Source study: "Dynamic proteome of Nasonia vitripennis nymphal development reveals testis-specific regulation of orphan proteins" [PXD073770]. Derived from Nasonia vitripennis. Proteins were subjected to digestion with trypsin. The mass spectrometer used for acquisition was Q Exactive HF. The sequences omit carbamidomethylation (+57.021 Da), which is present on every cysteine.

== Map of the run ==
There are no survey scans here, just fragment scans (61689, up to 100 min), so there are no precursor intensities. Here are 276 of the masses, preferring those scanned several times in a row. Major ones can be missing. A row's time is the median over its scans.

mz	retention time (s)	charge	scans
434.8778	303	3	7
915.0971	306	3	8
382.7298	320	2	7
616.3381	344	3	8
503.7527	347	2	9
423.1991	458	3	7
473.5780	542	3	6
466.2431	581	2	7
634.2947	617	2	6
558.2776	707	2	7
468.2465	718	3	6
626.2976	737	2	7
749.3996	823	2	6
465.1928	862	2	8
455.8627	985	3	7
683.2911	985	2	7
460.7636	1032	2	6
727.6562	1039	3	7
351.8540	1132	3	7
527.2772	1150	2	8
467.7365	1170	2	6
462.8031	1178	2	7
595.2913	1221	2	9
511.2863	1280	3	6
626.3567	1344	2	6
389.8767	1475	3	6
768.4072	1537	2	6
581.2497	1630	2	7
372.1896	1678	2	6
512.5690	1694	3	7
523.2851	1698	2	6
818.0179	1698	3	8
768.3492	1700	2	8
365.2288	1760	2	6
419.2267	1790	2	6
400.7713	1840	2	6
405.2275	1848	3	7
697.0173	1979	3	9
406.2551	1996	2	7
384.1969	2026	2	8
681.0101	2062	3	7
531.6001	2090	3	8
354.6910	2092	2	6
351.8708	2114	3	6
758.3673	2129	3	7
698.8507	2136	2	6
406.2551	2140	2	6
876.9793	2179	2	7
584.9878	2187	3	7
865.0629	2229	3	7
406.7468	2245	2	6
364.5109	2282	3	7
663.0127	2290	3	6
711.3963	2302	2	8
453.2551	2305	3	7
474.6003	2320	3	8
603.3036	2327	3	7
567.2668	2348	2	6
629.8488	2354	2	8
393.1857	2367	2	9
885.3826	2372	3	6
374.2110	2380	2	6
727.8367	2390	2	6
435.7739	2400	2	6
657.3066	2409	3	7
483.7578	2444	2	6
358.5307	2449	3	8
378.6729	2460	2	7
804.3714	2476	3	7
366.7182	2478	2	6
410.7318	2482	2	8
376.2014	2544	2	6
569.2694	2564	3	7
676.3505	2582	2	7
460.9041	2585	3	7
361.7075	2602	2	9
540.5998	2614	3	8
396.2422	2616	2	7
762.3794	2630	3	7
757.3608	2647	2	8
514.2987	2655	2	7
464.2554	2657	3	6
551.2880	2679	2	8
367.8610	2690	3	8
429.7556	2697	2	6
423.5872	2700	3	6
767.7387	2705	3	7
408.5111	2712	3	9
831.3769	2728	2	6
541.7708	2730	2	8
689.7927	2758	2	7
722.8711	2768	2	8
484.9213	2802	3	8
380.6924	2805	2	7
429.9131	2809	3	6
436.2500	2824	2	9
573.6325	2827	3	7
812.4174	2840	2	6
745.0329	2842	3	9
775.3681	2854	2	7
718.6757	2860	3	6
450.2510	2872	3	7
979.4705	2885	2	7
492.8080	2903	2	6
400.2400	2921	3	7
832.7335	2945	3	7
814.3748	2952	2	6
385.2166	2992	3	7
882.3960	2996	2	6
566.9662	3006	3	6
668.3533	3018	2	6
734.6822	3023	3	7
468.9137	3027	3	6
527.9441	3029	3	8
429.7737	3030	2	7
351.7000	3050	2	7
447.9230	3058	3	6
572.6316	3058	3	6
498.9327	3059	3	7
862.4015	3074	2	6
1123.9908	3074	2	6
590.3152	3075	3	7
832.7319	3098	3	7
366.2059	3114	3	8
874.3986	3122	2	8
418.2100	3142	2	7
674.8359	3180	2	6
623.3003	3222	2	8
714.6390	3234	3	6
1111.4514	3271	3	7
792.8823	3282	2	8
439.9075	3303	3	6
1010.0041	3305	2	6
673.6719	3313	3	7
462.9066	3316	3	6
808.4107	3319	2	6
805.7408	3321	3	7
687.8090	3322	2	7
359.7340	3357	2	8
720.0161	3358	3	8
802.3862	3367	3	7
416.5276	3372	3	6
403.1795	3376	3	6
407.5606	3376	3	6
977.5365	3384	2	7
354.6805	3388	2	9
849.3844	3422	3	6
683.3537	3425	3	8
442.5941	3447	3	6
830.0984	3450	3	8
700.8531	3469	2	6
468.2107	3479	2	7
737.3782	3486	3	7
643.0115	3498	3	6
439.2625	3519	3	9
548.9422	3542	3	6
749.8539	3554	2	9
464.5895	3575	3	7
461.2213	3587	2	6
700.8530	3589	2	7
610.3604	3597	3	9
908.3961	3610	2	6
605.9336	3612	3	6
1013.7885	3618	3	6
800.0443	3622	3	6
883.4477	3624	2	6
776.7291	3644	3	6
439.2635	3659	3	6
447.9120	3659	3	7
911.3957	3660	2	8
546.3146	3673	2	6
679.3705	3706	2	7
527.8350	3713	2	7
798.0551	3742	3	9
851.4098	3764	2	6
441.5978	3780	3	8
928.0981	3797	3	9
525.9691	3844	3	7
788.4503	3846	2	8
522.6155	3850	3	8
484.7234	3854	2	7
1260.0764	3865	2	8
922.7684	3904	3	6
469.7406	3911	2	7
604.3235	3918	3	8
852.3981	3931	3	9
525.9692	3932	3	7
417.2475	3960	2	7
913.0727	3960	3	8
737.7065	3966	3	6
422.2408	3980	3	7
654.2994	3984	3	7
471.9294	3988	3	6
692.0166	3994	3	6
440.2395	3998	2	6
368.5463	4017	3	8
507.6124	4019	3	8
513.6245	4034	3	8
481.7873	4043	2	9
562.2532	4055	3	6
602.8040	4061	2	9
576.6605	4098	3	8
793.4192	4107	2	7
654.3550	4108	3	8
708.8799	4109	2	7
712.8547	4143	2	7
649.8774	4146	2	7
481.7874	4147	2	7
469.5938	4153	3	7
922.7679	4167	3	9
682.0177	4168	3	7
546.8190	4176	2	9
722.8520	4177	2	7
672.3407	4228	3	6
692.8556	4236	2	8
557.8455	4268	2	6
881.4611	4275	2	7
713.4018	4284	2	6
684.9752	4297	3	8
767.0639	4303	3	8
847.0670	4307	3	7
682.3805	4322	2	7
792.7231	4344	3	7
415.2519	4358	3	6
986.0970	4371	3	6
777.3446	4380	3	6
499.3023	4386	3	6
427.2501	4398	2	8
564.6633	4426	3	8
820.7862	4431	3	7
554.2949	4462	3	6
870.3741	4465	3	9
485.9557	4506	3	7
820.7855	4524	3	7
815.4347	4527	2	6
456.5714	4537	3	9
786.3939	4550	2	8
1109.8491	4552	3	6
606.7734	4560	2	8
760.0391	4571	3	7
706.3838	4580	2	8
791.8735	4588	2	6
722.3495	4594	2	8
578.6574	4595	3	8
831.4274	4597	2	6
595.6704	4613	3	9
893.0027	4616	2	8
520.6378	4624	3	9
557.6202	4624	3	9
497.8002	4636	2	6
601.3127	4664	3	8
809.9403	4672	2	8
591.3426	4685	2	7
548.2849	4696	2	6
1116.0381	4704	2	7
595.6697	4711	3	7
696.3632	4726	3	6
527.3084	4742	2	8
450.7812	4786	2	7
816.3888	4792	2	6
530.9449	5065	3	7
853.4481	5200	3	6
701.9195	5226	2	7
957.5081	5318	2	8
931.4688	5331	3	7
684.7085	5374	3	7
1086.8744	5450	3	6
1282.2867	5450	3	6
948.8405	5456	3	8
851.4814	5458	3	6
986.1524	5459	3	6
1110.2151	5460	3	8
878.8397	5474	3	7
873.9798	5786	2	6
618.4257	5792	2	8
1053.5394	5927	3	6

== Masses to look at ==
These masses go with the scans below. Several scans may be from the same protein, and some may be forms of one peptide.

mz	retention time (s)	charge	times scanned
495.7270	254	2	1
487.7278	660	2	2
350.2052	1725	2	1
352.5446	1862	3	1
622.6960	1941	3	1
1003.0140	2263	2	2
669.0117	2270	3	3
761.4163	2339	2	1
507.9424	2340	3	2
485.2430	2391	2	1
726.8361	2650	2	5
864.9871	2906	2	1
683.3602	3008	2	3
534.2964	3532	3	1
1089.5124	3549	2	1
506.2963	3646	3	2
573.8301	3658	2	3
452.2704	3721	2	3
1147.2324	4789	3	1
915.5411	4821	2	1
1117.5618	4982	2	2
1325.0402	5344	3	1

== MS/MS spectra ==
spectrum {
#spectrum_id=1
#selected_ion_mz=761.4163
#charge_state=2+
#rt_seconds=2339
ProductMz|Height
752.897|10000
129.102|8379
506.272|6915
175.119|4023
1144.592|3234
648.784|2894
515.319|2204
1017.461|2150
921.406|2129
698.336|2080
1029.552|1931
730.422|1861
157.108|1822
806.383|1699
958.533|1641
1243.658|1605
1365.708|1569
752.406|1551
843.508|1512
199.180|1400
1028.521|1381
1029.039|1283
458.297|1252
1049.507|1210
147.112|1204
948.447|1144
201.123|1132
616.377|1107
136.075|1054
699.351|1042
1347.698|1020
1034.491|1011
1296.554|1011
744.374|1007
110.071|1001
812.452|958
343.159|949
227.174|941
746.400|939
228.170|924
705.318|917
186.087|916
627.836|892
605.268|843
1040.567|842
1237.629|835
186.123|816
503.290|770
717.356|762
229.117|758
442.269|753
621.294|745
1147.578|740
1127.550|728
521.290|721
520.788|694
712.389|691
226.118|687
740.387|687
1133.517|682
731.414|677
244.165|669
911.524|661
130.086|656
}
Assignments:
- immonium Y, 136.075
- y1-H2O, 157.108
- y1, 175.119
- y5, 616.377
- parent-H2O^2, 752.406
- parent-NH3^2, 752.897
- b9-NH3, 1017.461
- b9, 1034.491
- b10, 1147.578
- b12, 1347.698
- y12, 1365.708
Shortlist:
- RQYSANVSQLSLR [0.90]
From: Bifunctional purine biosynthesis protein ATIC (100116524, A0A7M7GCM5)

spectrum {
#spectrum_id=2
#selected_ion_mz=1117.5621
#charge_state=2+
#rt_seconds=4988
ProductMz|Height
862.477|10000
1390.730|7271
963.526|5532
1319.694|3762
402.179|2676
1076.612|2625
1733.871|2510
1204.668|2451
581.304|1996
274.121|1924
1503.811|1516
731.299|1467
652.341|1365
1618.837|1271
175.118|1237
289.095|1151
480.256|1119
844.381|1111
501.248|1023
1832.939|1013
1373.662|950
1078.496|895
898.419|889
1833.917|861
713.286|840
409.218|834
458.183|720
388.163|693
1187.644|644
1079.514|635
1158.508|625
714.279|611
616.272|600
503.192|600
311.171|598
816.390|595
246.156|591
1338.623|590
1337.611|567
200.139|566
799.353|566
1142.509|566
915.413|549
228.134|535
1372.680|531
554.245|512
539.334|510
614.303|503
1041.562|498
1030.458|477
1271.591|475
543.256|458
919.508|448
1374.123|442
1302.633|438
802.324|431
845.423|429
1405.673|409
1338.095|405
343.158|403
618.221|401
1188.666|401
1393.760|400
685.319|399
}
Assignments:
- y1, 175.118
- QV-CO internal, 200.139
- QV internal, 228.134
- y2, 246.156
- b2, 274.121
- CQ internal, 289.095
- QVD internal, 343.158
- CQV internal, 388.163
- b3, 402.179
- y3, 409.218
- y4, 480.256
- b4, 501.248
- CQVD internal, 503.192
- y5, 581.304
- b5, 616.272
- y6, 652.341
- b6-H2O, 713.286
- b6-NH3, 714.279
- b6, 731.299
- a7, 816.390
- b7, 844.381
- y8, 862.477
- y9, 963.526
- b9, 1030.458
- y10, 1076.612
- b10, 1158.508
- y11-NH3, 1187.644
- y11, 1204.668
- b11, 1271.591
- y12, 1319.694
- y13, 1390.730
- y14, 1503.811
- y15, 1618.837
- y16, 1733.871
- y17, 1832.939
Shortlist:
- LCQVDDIADQLTPLATAYAR [0.99]
From: Bifunctional purine biosynthesis protein ATIC (100116524, A0A7M7GCM5)

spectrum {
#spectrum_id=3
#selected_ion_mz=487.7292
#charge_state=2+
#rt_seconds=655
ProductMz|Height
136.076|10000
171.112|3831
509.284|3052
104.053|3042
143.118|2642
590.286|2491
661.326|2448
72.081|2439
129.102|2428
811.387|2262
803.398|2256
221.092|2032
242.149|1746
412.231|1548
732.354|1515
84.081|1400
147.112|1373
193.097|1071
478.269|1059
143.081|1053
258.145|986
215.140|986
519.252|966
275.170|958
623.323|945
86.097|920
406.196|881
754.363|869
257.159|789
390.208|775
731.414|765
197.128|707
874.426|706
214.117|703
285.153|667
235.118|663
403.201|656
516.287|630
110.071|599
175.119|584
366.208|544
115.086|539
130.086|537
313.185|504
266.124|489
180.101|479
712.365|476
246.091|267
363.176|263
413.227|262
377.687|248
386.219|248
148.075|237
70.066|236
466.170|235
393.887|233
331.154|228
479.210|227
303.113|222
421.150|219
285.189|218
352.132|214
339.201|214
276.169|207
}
Assignments:
- immonium P, 70.066
- immonium K-NH3, 84.081
- immonium M, 104.053
- immonium H, 110.071
- y1-H2O, 129.102
- y1-NH3, 130.086
- immonium Y, 136.076
- y1, 147.112
- a2, 193.097
- b2, 221.092
- PH internal, 235.118
- MN internal, 246.091
- y2-H2O, 257.159
- y2-NH3, 258.145
- HQ internal, 266.124
- y2, 275.170
- GMN internal, 303.113
- b3, 352.132
- PHQ internal, 363.176
- y6^2, 377.687
- y7^2, 406.196
- y3, 412.231
- b4, 466.170
- parent-NH3^2, 479.210
- y4, 509.284
- y5, 623.323
- y6, 754.363
- y7, 811.387
Shortlist:
- YGMNPHQK [0.99]
From: Bifunctional purine biosynthesis protein ATIC (100116524, A0A7M7GCM5)

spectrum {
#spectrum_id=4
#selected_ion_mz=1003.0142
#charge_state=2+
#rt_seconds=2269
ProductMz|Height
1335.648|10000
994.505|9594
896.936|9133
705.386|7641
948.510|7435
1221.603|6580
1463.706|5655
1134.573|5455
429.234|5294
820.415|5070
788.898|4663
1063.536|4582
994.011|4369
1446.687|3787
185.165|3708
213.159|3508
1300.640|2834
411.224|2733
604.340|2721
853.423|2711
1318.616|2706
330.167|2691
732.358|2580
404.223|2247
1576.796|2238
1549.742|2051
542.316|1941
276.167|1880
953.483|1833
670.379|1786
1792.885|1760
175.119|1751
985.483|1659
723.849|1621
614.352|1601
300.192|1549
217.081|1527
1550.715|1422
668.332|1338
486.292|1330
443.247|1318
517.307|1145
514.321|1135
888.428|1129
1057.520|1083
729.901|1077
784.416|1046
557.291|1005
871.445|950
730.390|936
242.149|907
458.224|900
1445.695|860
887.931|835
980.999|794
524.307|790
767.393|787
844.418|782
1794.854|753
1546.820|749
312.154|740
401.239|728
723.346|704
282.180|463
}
Assignments:
- y1, 175.119
- a2, 185.165
- b2, 213.159
- SE internal, 217.081
- LQ internal, 242.149
- y2, 276.167
- b3-H2O, 282.180
- b3, 300.192
- ISE-H2O internal, 312.154
- ISE internal, 330.167
- a4, 401.239
- y3, 404.223
- b4-H2O, 411.224
- b4, 429.234
- ISEL internal, 443.247
- SELQ internal, 458.224
- a5, 514.321
- y4, 517.307
- b5-H2O, 524.307
- b5, 542.316
- y5, 604.340
- y12^2, 668.332
- b6, 670.379
- y6, 705.386
- y13-H2O^2, 723.346
- y13-NH3^2, 723.849
- y13^2, 732.358
- b7-NH3, 767.393
- b7, 784.416
- y14^2, 788.898
- y7, 820.415
- y15-H2O^2, 844.418
- y15^2, 853.423
- b8, 871.445
- y16-H2O^2, 887.931
- y16-NH3^2, 888.428
- y16^2, 896.936
- y8, 948.510
- y17^2, 953.483
- parent-H2O^2, 994.011
- parent-NH3^2, 994.505
- b10, 1057.520
- y9, 1063.536
- y10, 1134.573
- y11, 1221.603
- b12, 1300.640
- y12-NH3, 1318.616
- y12, 1335.648
- y13-H2O, 1445.695
- y13-NH3, 1446.687
- y13, 1463.706
- y14, 1576.796
- y16, 1792.885
Shortlist:
- VISELQNSADKDTSLQTR [0.99]
From: Bifunctional purine biosynthesis protein ATIC (100116524, A0A7M7GCM5)

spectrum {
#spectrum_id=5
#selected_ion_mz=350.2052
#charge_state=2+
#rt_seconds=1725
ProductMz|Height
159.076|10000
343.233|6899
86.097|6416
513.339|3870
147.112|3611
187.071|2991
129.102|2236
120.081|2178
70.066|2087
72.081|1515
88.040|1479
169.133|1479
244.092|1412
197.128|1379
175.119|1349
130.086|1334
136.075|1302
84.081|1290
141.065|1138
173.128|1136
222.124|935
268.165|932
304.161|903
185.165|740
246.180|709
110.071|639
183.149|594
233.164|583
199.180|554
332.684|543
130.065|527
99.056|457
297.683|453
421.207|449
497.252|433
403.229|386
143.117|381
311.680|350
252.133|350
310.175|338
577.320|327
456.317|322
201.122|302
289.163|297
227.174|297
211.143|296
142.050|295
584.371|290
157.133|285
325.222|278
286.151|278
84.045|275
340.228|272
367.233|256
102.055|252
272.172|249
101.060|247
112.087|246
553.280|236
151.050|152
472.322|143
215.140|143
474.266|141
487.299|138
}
Assignments:
- immonium P, 70.066
- immonium V, 72.081
- immonium K-NH3, 84.081
- immonium L/I, 86.097
- a1, 88.040
- y1-H2O, 129.102
- y1-NH3, 130.086
- y1, 147.112
- a2, 159.076
- PV-CO internal, 169.133
- LP-CO internal, 183.149
- b2, 187.071
- PV internal, 197.128
- LP internal, 211.143
- b3, 244.092
- y2, 246.180
- GLP internal, 268.165
- y3-H2O, 325.222
- y3, 343.233
- GLPV internal, 367.233
- y4, 456.317
- y5, 513.339
- y6, 584.371
Shortlist:
- DAGLPVK [0.99]
From: Bifunctional purine biosynthesis protein ATIC (100116524, A0A7M7GCM5)

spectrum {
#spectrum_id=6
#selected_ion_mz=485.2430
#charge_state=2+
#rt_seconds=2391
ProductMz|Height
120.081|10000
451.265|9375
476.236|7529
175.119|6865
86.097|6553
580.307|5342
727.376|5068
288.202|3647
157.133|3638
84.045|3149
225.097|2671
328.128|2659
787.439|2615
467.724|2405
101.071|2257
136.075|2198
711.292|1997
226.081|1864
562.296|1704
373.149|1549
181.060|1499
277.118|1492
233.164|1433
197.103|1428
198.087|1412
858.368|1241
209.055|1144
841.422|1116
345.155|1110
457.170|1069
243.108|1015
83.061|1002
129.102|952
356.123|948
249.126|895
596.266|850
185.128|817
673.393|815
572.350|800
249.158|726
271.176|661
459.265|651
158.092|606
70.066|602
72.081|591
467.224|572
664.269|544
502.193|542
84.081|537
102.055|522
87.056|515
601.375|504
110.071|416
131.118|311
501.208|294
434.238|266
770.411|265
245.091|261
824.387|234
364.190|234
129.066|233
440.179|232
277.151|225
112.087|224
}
Assignments:
- immonium E-H2O, 84.045
- immonium L/I, 86.097
- immonium N, 87.056
- a1, 101.071
- immonium E, 102.055
- immonium R-NH3, 112.087
- immonium F, 120.081
- immonium Y, 136.075
- y1-NH3, 158.092
- y1, 175.119
- b2-H2O, 225.097
- b2-NH3, 226.081
- b2, 243.108
- y2-NH3, 271.176
- FE internal, 277.118
- y2, 288.202
- y5^2, 364.190
- b3-NH3, 373.149
- y3-NH3, 434.238
- FEY internal, 440.179
- y3, 451.265
- parent-H2O^2, 476.236
- b4-H2O, 501.208
- b4-NH3, 502.193
- y4-H2O, 562.296
- y4, 580.307
- b5-H2O, 664.269
- y5, 727.376
- y6-NH3, 824.387
- y6, 841.422
Shortlist:
- QNFEYIR [0.99]
From: Bifunctional purine biosynthesis protein ATIC (100116524, A0A7M7GCM5)

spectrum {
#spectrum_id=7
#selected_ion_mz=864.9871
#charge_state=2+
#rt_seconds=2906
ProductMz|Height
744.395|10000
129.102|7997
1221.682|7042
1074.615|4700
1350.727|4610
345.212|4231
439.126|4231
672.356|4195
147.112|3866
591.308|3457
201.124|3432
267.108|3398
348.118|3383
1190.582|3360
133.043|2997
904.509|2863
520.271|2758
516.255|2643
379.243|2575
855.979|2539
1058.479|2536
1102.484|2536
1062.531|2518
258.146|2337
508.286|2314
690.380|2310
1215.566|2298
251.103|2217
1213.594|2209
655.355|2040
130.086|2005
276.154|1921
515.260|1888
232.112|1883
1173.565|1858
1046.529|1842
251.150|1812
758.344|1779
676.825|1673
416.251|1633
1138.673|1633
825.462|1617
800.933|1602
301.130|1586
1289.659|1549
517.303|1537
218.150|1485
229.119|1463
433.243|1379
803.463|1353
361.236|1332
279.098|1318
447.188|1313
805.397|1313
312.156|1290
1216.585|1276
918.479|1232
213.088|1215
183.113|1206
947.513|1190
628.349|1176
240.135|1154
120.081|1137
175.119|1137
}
Assignments:
- immonium F, 120.081
- y1-H2O, 129.102
- y1-NH3, 130.086
- y1, 147.112
- y2-NH3, 201.124
- y2, 218.150
- VAS-H2O internal, 240.135
- LH internal, 251.150
- VAS internal, 258.146
- HE internal, 267.108
- b3-H2O, 361.236
- b3, 379.243
- y5, 433.243
- b4, 508.286
- y6, 520.271
- y7, 591.308
- b5, 655.355
- y8, 690.380
- y15^2, 744.395
- y16^2, 800.933
- y9, 803.463
- b7, 825.462
- parent-H2O^2, 855.979
- y10, 904.509
- y12, 1074.615
- y13, 1221.682
- y14, 1350.727
Shortlist:
- KLHEFGLTLVASGGTAK [0.99]
From: Bifunctional purine biosynthesis protein ATIC (100116524, A0A7M7GCM5)

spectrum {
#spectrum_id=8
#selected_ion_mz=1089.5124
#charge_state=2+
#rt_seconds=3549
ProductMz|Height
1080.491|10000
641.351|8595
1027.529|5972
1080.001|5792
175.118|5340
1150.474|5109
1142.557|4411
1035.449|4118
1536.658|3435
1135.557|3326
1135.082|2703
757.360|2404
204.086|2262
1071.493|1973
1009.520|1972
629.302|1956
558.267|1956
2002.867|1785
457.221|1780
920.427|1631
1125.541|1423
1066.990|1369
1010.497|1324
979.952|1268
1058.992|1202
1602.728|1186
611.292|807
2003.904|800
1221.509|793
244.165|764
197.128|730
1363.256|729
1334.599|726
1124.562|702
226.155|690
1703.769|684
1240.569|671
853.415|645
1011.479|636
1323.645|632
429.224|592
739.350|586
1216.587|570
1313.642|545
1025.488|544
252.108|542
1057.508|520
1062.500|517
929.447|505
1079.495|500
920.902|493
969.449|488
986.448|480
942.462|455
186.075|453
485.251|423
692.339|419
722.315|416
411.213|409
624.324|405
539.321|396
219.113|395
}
Assignments:
- y1, 175.118
- b2, 219.113
- a4, 429.224
- b4, 457.221
- b5, 558.267
- b6-H2O, 611.292
- y4-NH3, 624.324
- b6, 629.302
- y4, 641.351
- b7-H2O, 739.350
- b7, 757.360
- b8, 920.427
- y16^2, 979.952
- y8-H2O, 1009.520
- y8-NH3, 1010.497
- y8, 1027.529
- b9, 1035.449
- parent-H2O^2, 1080.001
- parent-NH3^2, 1080.491
- y9-NH3, 1125.541
- y9, 1142.557
- b10, 1150.474
- b11, 1221.509
- y10-NH3, 1240.569
- b12, 1334.599
- b14, 1536.658
- y13-NH3, 1602.728
- y14-NH3, 1703.769
Shortlist:
- AFTHTAQYDDAISDYFRR with an M+1 precursor [0.99]
From: Bifunctional purine biosynthesis protein ATIC (100116524, A0A7M7GCM5)

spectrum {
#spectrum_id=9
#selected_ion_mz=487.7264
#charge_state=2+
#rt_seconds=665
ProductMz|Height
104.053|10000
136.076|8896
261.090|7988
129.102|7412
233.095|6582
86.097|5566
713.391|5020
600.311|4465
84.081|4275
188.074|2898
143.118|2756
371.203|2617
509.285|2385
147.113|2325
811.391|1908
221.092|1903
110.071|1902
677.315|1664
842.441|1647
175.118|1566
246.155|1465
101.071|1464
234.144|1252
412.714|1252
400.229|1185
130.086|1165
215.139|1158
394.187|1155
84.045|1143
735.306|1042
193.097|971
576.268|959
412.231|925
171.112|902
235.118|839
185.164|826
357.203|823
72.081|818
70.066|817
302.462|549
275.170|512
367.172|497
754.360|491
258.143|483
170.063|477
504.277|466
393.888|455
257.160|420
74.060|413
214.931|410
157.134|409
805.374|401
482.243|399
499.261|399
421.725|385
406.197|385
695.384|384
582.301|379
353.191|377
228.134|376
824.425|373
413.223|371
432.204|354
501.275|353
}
Same precursor as scan 3 and at about the same time. The peaks in common include that scan's b2, y1, y2, y3, y4, y6, y7 and y7^2.
Assignments:
- immonium P, 70.066
- immonium Q-NH3, 84.045
- immonium K-NH3, 84.081
- immonium Q, 101.071
- immonium M, 104.053
- immonium H, 110.071
- y1-H2O, 129.102
- y1-NH3, 130.086
- immonium Y, 136.076
- y1, 147.113
- a2, 193.097
- b2, 221.092
- y2-H2O, 257.160
- y2-NH3, 258.143
- y2, 275.170
- y7^2, 406.197
- y3, 412.231
- y4, 509.285
- y6, 754.360
- y7, 811.391
Shortlist:
- YGMNPHQK [0.90]
From: Bifunctional purine biosynthesis protein ATIC (100116524, A0A7M7GCM5)

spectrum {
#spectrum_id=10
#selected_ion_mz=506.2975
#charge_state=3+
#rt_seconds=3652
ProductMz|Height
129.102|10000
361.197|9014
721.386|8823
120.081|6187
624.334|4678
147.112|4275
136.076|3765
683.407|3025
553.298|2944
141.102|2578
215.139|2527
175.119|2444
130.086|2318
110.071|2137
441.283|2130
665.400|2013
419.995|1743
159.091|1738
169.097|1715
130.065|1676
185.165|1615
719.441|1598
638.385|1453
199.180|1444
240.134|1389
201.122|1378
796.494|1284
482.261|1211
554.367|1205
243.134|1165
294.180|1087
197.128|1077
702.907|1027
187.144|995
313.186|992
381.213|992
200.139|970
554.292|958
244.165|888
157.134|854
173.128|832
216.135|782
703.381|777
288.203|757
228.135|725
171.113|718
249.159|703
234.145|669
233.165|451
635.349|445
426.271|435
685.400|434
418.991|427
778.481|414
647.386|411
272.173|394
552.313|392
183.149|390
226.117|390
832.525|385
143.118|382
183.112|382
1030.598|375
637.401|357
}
Assignments:
- immonium F, 120.081
- y1-H2O, 129.102
- y1-NH3, 130.086
- PA-CO internal, 141.102
- LG-CO internal, 143.118
- y1, 147.112
- PA internal, 169.097
- LG internal, 171.113
- KA internal, 200.139
- a2, 215.139
- PAA internal, 240.134
- b2, 243.134
- y2, 294.180
- AALG internal, 313.186
- y7^2, 361.197
- y3, 381.213
- y4, 482.261
- y5, 553.298
- y6, 624.334
- b7-H2O, 665.400
- b7, 683.407
- y7-H2O, 703.381
- y7, 721.386
- b8-H2O, 778.481
- b8, 796.494
Shortlist:
- ELKAALGLPAATSFK [0.98]
From: Bifunctional purine biosynthesis protein ATIC (100116524, A0A7M7GCM5)

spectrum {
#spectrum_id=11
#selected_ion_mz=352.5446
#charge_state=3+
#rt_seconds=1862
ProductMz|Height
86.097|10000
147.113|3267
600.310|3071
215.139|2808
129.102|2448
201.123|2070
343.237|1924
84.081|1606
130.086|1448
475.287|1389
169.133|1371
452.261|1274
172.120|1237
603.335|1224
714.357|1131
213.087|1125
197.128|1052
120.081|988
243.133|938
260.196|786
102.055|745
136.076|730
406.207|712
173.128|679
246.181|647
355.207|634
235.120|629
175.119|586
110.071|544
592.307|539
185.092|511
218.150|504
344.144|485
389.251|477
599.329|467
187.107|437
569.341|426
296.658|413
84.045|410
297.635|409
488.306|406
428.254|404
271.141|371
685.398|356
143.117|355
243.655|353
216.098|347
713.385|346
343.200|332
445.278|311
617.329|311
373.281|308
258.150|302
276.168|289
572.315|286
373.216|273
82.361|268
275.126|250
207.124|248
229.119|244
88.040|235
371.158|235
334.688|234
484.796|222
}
Compared with scan 5, this peptide measures about 356.22 Da heavier. Shared peaks include scan 5's y1, y2 and y3. Moved by the same mass: scan 5's b3 to 600.310 (b6 here).
Assignments:
- immonium K-NH3, 84.081
- immonium L/I, 86.097
- immonium D, 88.040
- y1-H2O, 129.102
- y1-NH3, 130.086
- y1, 147.113
- PV-CO internal, 169.133
- y3^2, 172.120
- a2, 173.128
- PV internal, 197.128
- b2, 201.123
- y2, 246.181
- y3, 343.237
- y8^2, 428.254
- y9^2, 484.796
- a6, 572.315
- b6, 600.310
- a7, 685.398
- b7, 713.385
Shortlist:
- SLRDAGLPVK [0.99]
From: Bifunctional purine biosynthesis protein ATIC (100116524, A0A7M7GCM5)
Likely co-fragmented peptide: LEPDFPHAK, charge 3, m/z 351.85; its peaks: y2 218.150, b2 243.133, y3 355.207, y4 452.261, y5 599.329, y6 714.357

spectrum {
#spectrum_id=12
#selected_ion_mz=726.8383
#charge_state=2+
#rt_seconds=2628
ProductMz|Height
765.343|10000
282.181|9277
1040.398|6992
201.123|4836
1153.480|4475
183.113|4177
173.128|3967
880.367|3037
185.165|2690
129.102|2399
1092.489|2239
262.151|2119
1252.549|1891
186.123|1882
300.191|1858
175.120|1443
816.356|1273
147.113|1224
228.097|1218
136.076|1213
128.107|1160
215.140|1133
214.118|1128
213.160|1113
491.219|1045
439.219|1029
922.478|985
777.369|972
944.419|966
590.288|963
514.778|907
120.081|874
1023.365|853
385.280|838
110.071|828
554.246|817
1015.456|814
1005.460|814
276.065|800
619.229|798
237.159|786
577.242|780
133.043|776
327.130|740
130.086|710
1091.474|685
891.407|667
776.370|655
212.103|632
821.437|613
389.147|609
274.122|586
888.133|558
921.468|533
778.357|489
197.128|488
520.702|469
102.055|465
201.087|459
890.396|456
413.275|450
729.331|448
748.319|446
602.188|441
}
Assignments:
- immonium E, 102.055
- y1-H2O, 129.102
- y1-NH3, 130.086
- immonium C(cam), 133.043
- immonium Y, 136.076
- y1, 147.113
- a2, 173.128
- b2-H2O, 183.113
- VI-CO internal, 185.165
- b2, 201.123
- VI internal, 213.160
- IC internal, 274.122
- CD internal, 276.065
- b3-H2O, 282.181
- b3, 300.191
- DPN internal, 327.130
- a4, 385.280
- ICD internal, 389.147
- b4, 413.275
- y3, 439.219
- y8^2, 520.702
- y4, 554.246
- y9^2, 577.242
- y6-NH3, 748.319
- y6, 765.343
- y7, 880.367
- y8-NH3, 1023.365
- y8, 1040.398
- y9, 1153.480
- y10, 1252.549
Shortlist:
- VTVICDPNDYEK [0.99]
From: Bifunctional purine biosynthesis protein ATIC (100116524, A0A7M7GCM5)
Likely co-fragmented peptide: NPTSVECFDLAQSNSEHSR, charge 3, m/z 726.66; its peaks: y1 175.120, b2 212.103, y2 262.151, y6 729.331, y7 816.356, y8 944.419, y9 1015.456

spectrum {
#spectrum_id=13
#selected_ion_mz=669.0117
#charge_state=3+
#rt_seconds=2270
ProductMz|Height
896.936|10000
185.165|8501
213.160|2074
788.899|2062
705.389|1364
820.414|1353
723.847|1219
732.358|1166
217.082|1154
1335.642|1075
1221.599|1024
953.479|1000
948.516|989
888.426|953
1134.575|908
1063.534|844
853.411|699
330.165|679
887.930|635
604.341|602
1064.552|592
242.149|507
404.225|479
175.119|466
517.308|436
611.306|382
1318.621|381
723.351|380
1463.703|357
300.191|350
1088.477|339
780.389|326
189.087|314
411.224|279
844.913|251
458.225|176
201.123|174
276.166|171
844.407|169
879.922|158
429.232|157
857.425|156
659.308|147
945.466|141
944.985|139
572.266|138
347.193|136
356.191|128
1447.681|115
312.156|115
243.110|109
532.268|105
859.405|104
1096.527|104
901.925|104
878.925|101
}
Same neutral mass as scan 4, in a different charge state and at about the same time. The peaks in common include that scan's y10, y11, y12, y13, y13^2, y14^2, y16^2 and y17^2.
Assignments:
- y1, 175.119
- a2, 185.165
- TS internal, 189.087
- IS internal, 201.123
- b2, 213.160
- SE internal, 217.082
- LQ internal, 242.149
- QN internal, 243.110
- y2, 276.166
- b3, 300.191
- ISE-H2O internal, 312.156
- ISE internal, 330.165
- LQN internal, 356.191
- y3, 404.225
- b4-H2O, 411.224
- b4, 429.232
- SELQ internal, 458.225
- y4, 517.308
- y9^2, 532.268
- y5, 604.341
- y11^2, 611.306
- y6, 705.389
- y13-H2O^2, 723.351
- y13-NH3^2, 723.847
- y13^2, 732.358
- y14-NH3^2, 780.389
- y14^2, 788.899
- y7, 820.414
- y15-H2O^2, 844.407
- y15-NH3^2, 844.913
- y16-H2O^2, 887.930
- y16-NH3^2, 888.426
- y16^2, 896.936
- y8, 948.516
- y17^2, 953.479
- y9, 1063.534
- y10, 1134.575
- y11, 1221.599
- y12-NH3, 1318.621
- y12, 1335.642
- y13, 1463.703
Shortlist:
- VISELQNSADKDTSLQTR [0.99]
From: Bifunctional purine biosynthesis protein ATIC (100116524, A0A7M7GCM5)

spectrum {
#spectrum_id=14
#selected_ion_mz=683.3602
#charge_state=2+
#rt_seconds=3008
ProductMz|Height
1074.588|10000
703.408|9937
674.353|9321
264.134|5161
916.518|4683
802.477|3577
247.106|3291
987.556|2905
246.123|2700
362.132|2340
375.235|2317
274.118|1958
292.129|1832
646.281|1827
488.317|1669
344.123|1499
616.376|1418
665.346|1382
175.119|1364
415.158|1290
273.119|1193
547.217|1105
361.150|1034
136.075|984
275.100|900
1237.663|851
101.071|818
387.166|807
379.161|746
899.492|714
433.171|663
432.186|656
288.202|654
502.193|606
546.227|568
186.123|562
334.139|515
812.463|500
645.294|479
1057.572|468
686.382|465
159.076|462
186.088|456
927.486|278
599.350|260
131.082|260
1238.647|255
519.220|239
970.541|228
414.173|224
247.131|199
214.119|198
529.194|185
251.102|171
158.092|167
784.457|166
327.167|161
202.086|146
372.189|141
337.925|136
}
Assignments:
- a1, 101.071
- SA-CO internal, 131.082
- immonium Y, 136.075
- y1-NH3, 158.092
- SA internal, 159.076
- y1, 175.119
- AN internal, 186.088
- NV-CO internal, 186.123
- NV internal, 214.119
- YS internal, 251.102
- a2, 264.134
- SAN internal, 273.119
- b2-H2O, 274.118
- b2-NH3, 275.100
- y2, 288.202
- b2, 292.129
- b3-H2O, 361.150
- b3-NH3, 362.132
- SANV internal, 372.189
- y3, 375.235
- b3, 379.161
- b4-H2O, 432.186
- b4-NH3, 433.171
- y4, 488.317
- b5-H2O, 546.227
- b5-NH3, 547.217
- y5-NH3, 599.350
- y5, 616.376
- b6-H2O, 645.294
- b6-NH3, 646.281
- parent-H2O^2, 674.353
- y6-NH3, 686.382
- y6, 703.408
- y7, 802.477
- y8-NH3, 899.492
- y8, 916.518
- y9, 987.556
- y10-NH3, 1057.572
- y10, 1074.588
Shortlist:
- QYSANVSQLSLR [0.99]
From: Bifunctional purine biosynthesis protein ATIC (100116524, A0A7M7GCM5)

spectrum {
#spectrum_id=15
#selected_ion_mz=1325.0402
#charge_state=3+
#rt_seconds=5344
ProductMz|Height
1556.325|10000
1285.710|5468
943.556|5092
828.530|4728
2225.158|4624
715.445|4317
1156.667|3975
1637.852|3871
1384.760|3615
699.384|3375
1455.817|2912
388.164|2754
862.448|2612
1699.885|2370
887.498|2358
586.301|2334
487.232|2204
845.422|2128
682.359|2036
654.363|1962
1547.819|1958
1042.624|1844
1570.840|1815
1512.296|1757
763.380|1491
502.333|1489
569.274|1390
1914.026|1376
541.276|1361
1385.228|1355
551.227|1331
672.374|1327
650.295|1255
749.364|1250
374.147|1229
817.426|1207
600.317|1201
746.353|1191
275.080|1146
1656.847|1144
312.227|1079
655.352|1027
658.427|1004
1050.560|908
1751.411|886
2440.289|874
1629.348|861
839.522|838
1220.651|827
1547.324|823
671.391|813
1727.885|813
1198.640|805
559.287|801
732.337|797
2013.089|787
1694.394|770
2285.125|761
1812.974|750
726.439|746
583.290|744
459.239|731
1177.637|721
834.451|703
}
Assignments:
- CN internal, 275.080
- b3, 312.227
- VCN internal, 374.147
- CNL internal, 388.164
- VCNL internal, 487.232
- y4, 502.333
- CNLY internal, 551.227
- PFVNT internal, 559.287
- b5-NH3, 569.274
- b5, 586.301
- y6, 658.427
- a6, 671.391
- PFVNTI internal, 672.374
- b6-NH3, 682.359
- b6, 699.384
- y7, 715.445
- y8, 828.530
- a7, 834.451
- b7-NH3, 845.422
- b7, 862.448
- y9, 943.556
- y10, 1042.624
- y11, 1156.667
- y23^2, 1220.651
- y12, 1285.710
- y14, 1455.817
- y29-H2O^2, 1547.324
- y29-NH3^2, 1547.819
- y29^2, 1556.325
- y15, 1570.840
- y30-NH3^2, 1629.348
- y30^2, 1637.852
- y31^2, 1694.394
- y16, 1699.885
- b32-NH3^2, 1727.885
- y32^2, 1751.411
- y17, 1812.974
- y18, 1914.026
- y19, 2013.089
- y21, 2225.158
- y23, 2440.289
Shortlist:
- IVVCNLYPFVNTISKPDVTIEDAVENVDIGGVTLLR [0.99]
From: Bifunctional purine biosynthesis protein ATIC (100116524, A0A7M7GCM5)

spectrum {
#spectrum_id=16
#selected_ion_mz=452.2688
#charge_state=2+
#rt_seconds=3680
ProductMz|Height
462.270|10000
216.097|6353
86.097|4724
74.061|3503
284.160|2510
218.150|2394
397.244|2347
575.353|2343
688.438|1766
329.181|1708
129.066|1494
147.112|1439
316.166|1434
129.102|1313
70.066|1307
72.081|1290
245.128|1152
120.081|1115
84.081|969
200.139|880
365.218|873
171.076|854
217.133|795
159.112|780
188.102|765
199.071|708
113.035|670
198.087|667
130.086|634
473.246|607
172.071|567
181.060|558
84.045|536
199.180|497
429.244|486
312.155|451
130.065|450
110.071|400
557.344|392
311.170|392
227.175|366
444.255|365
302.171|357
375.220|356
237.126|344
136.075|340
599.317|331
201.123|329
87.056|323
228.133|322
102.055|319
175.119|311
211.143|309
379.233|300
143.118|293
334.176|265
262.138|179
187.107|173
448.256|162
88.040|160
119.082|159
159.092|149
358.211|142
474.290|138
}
Assignments:
- immonium P, 70.066
- a1, 74.061
- immonium K-NH3, 84.081
- immonium L/I, 86.097
- immonium N, 87.056
- immonium F, 120.081
- y1-H2O, 129.102
- y1-NH3, 130.086
- y1, 147.112
- a2, 188.102
- b2-H2O, 198.087
- b2-NH3, 199.071
- LL-CO internal, 199.180
- y2-H2O, 200.139
- y2-NH3, 201.123
- LP internal, 211.143
- b2, 216.097
- PF-CO internal, 217.133
- y2, 218.150
- LL internal, 227.175
- NL internal, 228.133
- PF internal, 245.128
- b3-H2O, 311.170
- b3-NH3, 312.155
- PFA internal, 316.166
- b3, 329.181
- LPF internal, 358.211
- y3, 365.218
- y4, 462.270
- y5, 575.353
- y6, 688.438
Shortlist:
- TNLLPFAK [0.99]
From: Bifunctional purine biosynthesis protein ATIC (100116524, A0A7M7GCM5)

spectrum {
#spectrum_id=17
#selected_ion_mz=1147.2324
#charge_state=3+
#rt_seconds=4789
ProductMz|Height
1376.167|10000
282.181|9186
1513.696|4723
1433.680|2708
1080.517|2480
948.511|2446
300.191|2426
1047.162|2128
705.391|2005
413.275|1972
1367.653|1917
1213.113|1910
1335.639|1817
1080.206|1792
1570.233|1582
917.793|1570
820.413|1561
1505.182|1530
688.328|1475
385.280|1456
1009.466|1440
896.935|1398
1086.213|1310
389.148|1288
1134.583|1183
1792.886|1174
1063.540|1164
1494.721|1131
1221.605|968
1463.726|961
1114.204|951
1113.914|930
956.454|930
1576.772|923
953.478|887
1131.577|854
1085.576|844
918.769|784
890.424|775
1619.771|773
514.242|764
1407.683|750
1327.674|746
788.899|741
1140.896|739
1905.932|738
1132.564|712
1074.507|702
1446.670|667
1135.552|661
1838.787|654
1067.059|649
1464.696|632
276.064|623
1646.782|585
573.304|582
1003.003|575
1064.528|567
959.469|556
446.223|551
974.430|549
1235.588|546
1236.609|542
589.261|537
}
Assignments:
- CD internal, 276.064
- b3-H2O, 282.181
- b3, 300.191
- a4, 385.280
- ICD internal, 389.148
- b4, 413.275
- b5, 573.304
- b6, 688.328
- y6, 705.391
- y14^2, 788.899
- y7, 820.413
- y16^2, 896.935
- y8, 948.511
- y17^2, 953.478
- y18^2, 1003.003
- y27^3, 1047.162
- y9, 1063.540
- y19^2, 1067.059
- y20^2, 1131.577
- y10, 1134.583
- parent-H2O^3, 1140.896
- y21^2, 1213.113
- y11, 1221.605
- y23^2, 1327.674
- y12, 1335.639
- b24^2, 1367.653
- y24^2, 1376.167
- y25^2, 1433.680
- y13-NH3, 1446.670
- y13, 1463.726
- y26-NH3^2, 1505.182
- y26^2, 1513.696
- y27^2, 1570.233
- y14, 1576.772
- y28^2, 1619.771
- b14, 1646.782
- y16, 1792.886
- y17, 1905.932
Shortlist:
- VTVICDPNDYEKVISELQNSADKDTSLQTR with an M+1 precursor [0.99]
From: Bifunctional purine biosynthesis protein ATIC (100116524, A0A7M7GCM5)

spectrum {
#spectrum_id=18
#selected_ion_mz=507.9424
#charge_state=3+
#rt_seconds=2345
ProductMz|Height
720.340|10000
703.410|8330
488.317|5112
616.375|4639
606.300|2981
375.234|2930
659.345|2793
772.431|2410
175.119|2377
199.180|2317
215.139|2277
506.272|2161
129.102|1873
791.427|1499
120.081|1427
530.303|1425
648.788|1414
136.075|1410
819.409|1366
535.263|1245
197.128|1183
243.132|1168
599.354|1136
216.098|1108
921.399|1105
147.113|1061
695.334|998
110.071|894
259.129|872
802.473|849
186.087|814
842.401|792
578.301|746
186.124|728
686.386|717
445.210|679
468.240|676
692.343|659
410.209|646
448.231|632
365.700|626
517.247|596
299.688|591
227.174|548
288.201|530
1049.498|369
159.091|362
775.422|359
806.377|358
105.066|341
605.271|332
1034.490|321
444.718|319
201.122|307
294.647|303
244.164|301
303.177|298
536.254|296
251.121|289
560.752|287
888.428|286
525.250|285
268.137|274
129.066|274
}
Same neutral mass as scan 1, at another charge and at about the same time. The peaks in common include scan 1's b9, y1 and y5.
Assignments:
- immonium Y, 136.075
- y1, 175.119
- AN internal, 186.087
- LS internal, 201.122
- SQ internal, 216.098
- b4-H2O^2, 259.129
- b4^2, 268.137
- y2, 288.201
- b5-H2O^2, 294.647
- y5-H2O^2, 299.688
- y3, 375.234
- b7^2, 410.209
- b8-H2O^2, 444.718
- b8-NH3^2, 445.210
- b3, 448.231
- y4, 488.317
- b4-H2O, 517.247
- b4, 535.263
- a5, 578.301
- y5-NH3, 599.354
- b5, 606.300
- y5, 616.375
- y6-NH3, 686.386
- a6, 692.343
- y6, 703.410
- b6, 720.340
- y7, 802.473
- b7, 819.409
- b8-H2O, 888.428
- b9, 1034.490
Shortlist:
- RQYSANVSQLSLR [0.99]
From: Bifunctional purine biosynthesis protein ATIC (100116524, A0A7M7GCM5)

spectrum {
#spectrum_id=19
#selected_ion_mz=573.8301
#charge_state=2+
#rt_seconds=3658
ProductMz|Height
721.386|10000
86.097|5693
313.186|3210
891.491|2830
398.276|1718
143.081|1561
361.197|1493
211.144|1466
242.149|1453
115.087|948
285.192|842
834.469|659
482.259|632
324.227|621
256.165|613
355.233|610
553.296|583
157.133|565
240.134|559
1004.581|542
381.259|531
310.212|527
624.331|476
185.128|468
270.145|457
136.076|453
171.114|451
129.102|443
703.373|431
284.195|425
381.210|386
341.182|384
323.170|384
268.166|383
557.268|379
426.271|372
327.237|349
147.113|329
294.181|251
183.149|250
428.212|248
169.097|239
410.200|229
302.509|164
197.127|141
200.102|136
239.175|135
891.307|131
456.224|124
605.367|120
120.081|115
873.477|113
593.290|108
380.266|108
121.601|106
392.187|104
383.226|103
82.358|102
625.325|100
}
Compared with scan 10, this peptide measures about 370.23 Da lighter. The peaks in common include scan 10's y1, y2, y3, y4, y5, y6, y7 and y7^2. Moved by the same mass: that scan's b7 to 313.186 (b4 here), b8 to 426.271 (b5 here).
Assignments:
- immonium L/I, 86.097
- a2, 115.087
- immonium F, 120.081
- y1-H2O, 129.102
- b2, 143.081
- y1, 147.113
- AL-CO internal, 157.133
- PA internal, 169.097
- LG internal, 171.114
- LP-CO internal, 183.149
- AL internal, 185.128
- LP internal, 211.144
- PAA internal, 240.134
- ALG internal, 242.149
- b3, 256.165
- GLP internal, 268.166
- LGL internal, 284.195
- a4, 285.192
- y2, 294.181
- b4, 313.186
- PAAT internal, 341.182
- ALGL internal, 355.233
- y7^2, 361.197
- y3, 381.210
- a5, 398.276
- b5, 426.271
- PAATS internal, 428.212
- y4, 482.259
- y5, 553.296
- y6, 624.331
- y7-H2O, 703.373
- y7, 721.386
- y8, 834.469
- y9-H2O, 873.477
- y9, 891.491
- y10, 1004.581
Shortlist:
- AALGLPAATSFK [0.99]
From: Bifunctional purine biosynthesis protein ATIC (100116524, A0A7M7GCM5)

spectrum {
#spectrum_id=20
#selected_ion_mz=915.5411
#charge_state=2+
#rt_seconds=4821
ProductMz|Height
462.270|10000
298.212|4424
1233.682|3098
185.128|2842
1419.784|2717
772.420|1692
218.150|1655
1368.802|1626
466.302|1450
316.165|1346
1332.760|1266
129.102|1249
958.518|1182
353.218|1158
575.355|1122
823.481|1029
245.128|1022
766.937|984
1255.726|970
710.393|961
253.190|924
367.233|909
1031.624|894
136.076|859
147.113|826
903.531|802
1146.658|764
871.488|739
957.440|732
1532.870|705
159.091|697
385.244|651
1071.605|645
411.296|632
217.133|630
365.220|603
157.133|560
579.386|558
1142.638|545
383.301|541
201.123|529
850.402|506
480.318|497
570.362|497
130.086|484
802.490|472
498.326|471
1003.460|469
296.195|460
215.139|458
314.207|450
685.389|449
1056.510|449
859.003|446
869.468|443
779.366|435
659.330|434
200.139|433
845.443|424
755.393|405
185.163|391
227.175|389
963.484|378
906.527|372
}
Compared with scan 16, the neutral mass is about 926.54 Da heavier. Shared peaks include that scan's y1, y2, y3, y4 and y5. Shifted by that mass: scan 16's b2 to 1142.638 (b11 here), b3 to 1255.726 (b12 here).
Assignments:
- y1-H2O, 129.102
- y1-NH3, 130.086
- y1, 147.113
- a2, 157.133
- b2, 185.128
- y2-H2O, 200.139
- y2-NH3, 201.123
- PF-CO internal, 217.133
- y2, 218.150
- LL internal, 227.175
- PF internal, 245.128
- LLS-H2O internal, 296.195
- b3, 298.212
- LLS internal, 314.207
- PFA internal, 316.165
- y3, 365.220
- a4, 383.301
- ALLS internal, 385.244
- b4, 411.296
- y4, 462.270
- b5-H2O, 480.318
- b5, 498.326
- y5, 575.355
- b6-H2O, 579.386
- y13^2, 710.393
- y14^2, 766.937
- y7, 802.490
- y15^2, 823.481
- y16^2, 859.003
- y8, 903.531
- parent-H2O^2, 906.527
- y9, 1031.624
- b11, 1142.638
- y10, 1146.658
- y11, 1233.682
- b12, 1255.726
- y12, 1332.760
- b13, 1368.802
- y13, 1419.784
- y14, 1532.870
Shortlist:
- LALLSVSDKTNLLPFAK [0.99]
From: Bifunctional purine biosynthesis protein ATIC (100116524, A0A7M7GCM5)

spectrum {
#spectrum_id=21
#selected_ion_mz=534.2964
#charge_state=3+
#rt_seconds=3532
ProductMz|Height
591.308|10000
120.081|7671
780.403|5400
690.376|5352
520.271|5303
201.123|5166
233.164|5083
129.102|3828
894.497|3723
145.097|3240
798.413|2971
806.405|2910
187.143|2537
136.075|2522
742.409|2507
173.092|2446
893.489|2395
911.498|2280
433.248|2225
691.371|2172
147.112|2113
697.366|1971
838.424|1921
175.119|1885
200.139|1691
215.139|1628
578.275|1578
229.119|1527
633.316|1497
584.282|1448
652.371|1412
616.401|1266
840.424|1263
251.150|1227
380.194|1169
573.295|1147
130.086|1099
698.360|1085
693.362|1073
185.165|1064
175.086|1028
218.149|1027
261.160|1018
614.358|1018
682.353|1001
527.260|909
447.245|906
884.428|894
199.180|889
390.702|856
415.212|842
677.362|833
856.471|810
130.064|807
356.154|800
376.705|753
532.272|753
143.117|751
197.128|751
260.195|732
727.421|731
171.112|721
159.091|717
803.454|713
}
Compared with scan 7, this peptide measures about 128.09 Da lighter. The peaks in common include that scan's y1, y2, y6, y7, y8 and y9. Shifted by that mass: that scan's b3 to 251.150 (b2 here), b4 to 380.194 (b3 here), b5 to 527.260 (b4 here), b7 to 697.366 (b6 here).
Assignments:
- immonium F, 120.081
- y1-H2O, 129.102
- y1-NH3, 130.086
- GL-CO internal, 143.117
- TA-CO internal, 145.097
- y1, 147.112
- GL internal, 171.112
- TA internal, 173.092
- LT-CO internal, 187.143
- LT-H2O internal, 197.128
- y2-H2O, 200.139
- y2-NH3, 201.123
- LT internal, 215.139
- y2, 218.149
- b2, 251.150
- b3, 380.194
- b7-H2O^2, 390.702
- b8-H2O^2, 447.245
- y6, 520.271
- b4, 527.260
- y7-H2O, 573.295
- b5, 584.282
- y7, 591.308
- y8, 690.376
- b6, 697.366
- b7-H2O, 780.403
- b7, 798.413
- y9, 803.454
- b8-H2O, 893.489
- b8, 911.498
Shortlist:
- LHEFGLTLVASGGTAK [0.99]
From: Bifunctional purine biosynthesis protein ATIC (100116524, A0A7M7GCM5)

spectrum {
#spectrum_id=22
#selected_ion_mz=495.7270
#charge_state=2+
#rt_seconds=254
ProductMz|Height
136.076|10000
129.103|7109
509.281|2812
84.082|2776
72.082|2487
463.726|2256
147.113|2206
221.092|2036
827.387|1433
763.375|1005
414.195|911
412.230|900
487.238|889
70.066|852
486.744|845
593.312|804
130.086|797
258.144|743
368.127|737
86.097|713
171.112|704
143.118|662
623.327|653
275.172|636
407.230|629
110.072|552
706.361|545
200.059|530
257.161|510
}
Against scan 3, the neutral mass is about 16.00 Da heavier. The peaks in common include scan 3's b2, y1, y2, y3, y4 and y5. Moved by the same mass, divided by the ion's charge: that scan's b3 to 368.127, y7 to 827.387, y7^2 to 414.195.
Assignments:
- immonium P, 70.066
- immonium K-NH3, 84.082
- immonium H, 110.072
- y1-H2O, 129.103
- y1-NH3, 130.086
- immonium Y, 136.076
- y1, 147.113
- b2, 221.092
- y2-H2O, 257.161
- y2-NH3, 258.144
- y2, 275.172
- b3, 368.127
- y3, 412.230
- y7^2, 414.195
- parent-CH4SO^2, 463.726
- y4, 509.281
- y5, 623.327
- y6-CH4SO, 706.361
- y7, 827.387
Shortlist:
- YGM[Oxidation]NPHQK [0.99]
From: Bifunctional purine biosynthesis protein ATIC (100116524, A0A7M7GCM5)

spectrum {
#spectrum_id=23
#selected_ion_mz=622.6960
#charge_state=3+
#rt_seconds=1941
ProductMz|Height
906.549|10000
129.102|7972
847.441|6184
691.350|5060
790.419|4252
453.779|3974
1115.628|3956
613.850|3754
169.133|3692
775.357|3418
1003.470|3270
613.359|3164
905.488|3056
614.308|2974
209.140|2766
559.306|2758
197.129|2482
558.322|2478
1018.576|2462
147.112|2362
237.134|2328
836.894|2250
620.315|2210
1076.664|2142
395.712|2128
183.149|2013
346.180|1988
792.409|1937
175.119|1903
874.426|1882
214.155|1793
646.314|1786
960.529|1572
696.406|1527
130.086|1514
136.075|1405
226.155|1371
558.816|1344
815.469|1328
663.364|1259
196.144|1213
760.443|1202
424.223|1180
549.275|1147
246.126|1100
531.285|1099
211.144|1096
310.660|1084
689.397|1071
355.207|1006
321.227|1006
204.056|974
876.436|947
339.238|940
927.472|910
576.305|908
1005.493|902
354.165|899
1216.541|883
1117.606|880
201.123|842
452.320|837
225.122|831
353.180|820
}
Assignments:
- y1-H2O, 129.102
- y1-NH3, 130.086
- y1, 147.112
- IP-CO internal, 183.149
- y2-NH3, 201.123
- a2, 209.140
- IP internal, 211.144
- b2, 237.134
- b7^2, 310.660
- b8^2, 346.180
- y3, 355.207
- b9^2, 395.712
- b10^2, 424.223
- y8^2, 453.779
- b6, 549.275
- b7, 620.315
- b8, 691.350
- y6, 696.406
- b9, 790.419
- y17^2, 815.469
- b10, 847.441
- y8, 906.549
- b11, 960.529
- y10, 1076.664
Shortlist:
- HVSPAGAAVGIPLNKVHAK [0.99]
From: Bifunctional purine biosynthesis protein ATIC (100116524, A0A7M7GCM5)

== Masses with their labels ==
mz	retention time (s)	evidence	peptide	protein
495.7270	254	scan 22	YGM[Oxidation]NPHQK	Bifunctional purine biosynthesis protein ATIC (A0A7M7GCM5)
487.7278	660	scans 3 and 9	YGMNPHQK	Bifunctional purine biosynthesis protein ATIC (A0A7M7GCM5)
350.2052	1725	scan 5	DAGLPVK	Bifunctional purine biosynthesis protein ATIC (A0A7M7GCM5)
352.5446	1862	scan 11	SLRDAGLPVK	Bifunctional purine biosynthesis protein ATIC (A0A7M7GCM5)
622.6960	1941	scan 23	HVSPAGAAVGIPLNKVHAK	Bifunctional purine biosynthesis protein ATIC (A0A7M7GCM5)
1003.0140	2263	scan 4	VISELQNSADKDTSLQTR	Bifunctional purine biosynthesis protein ATIC (A0A7M7GCM5)
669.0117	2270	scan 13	VISELQNSADKDTSLQTR	Bifunctional purine biosynthesis protein ATIC (A0A7M7GCM5)
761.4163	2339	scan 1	RQYSANVSQLSLR	Bifunctional purine biosynthesis protein ATIC (A0A7M7GCM5)
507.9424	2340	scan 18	RQYSANVSQLSLR	Bifunctional purine biosynthesis protein ATIC (A0A7M7GCM5)
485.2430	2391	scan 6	QNFEYIR	Bifunctional purine biosynthesis protein ATIC (A0A7M7GCM5)
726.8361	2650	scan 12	VTVICDPNDYEK	Bifunctional purine biosynthesis protein ATIC (A0A7M7GCM5)
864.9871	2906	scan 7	KLHEFGLTLVASGGTAK	Bifunctional purine biosynthesis protein ATIC (A0A7M7GCM5)
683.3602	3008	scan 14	QYSANVSQLSLR	Bifunctional purine biosynthesis protein ATIC (A0A7M7GCM5)
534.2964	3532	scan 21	LHEFGLTLVASGGTAK	Bifunctional purine biosynthesis protein ATIC (A0A7M7GCM5)
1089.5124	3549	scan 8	AFTHTAQYDDAISDYFRR with an M+1 precursor	Bifunctional purine biosynthesis protein ATIC (A0A7M7GCM5)
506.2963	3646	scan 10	ELKAALGLPAATSFK	Bifunctional purine biosynthesis protein ATIC (A0A7M7GCM5)
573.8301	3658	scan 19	AALGLPAATSFK	Bifunctional purine biosynthesis protein ATIC (A0A7M7GCM5)
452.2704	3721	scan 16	TNLLPFAK	Bifunctional purine biosynthesis protein ATIC (A0A7M7GCM5)
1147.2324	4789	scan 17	VTVICDPNDYEKVISELQNSADKDTSLQTR with an M+1 precursor	Bifunctional purine biosynthesis protein ATIC (A0A7M7GCM5)
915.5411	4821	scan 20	LALLSVSDKTNLLPFAK	Bifunctional purine biosynthesis protein ATIC (A0A7M7GCM5)
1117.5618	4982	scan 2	LCQVDDIADQLTPLATAYAR	Bifunctional purine biosynthesis protein ATIC (A0A7M7GCM5)
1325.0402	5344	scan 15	IVVCNLYPFVNTISKPDVTIEDAVENVDIGGVTLLR	Bifunctional purine biosynthesis protein ATIC (A0A7M7GCM5)

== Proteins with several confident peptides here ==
- Scans 1, 2, 3, 4, 5, 6, 7, 8, 9, 10, 11, 12, 13, 14, 15, 16, 17, 18, 19, 20, 21, 22 and 23: 19 peptides of Bifunctional purine biosynthesis protein ATIC (100116524, A0A7M7GCM5). These scans cover residues 6-49, 91-133, 142-171, 178-215 and 252-305 of its 592 residues.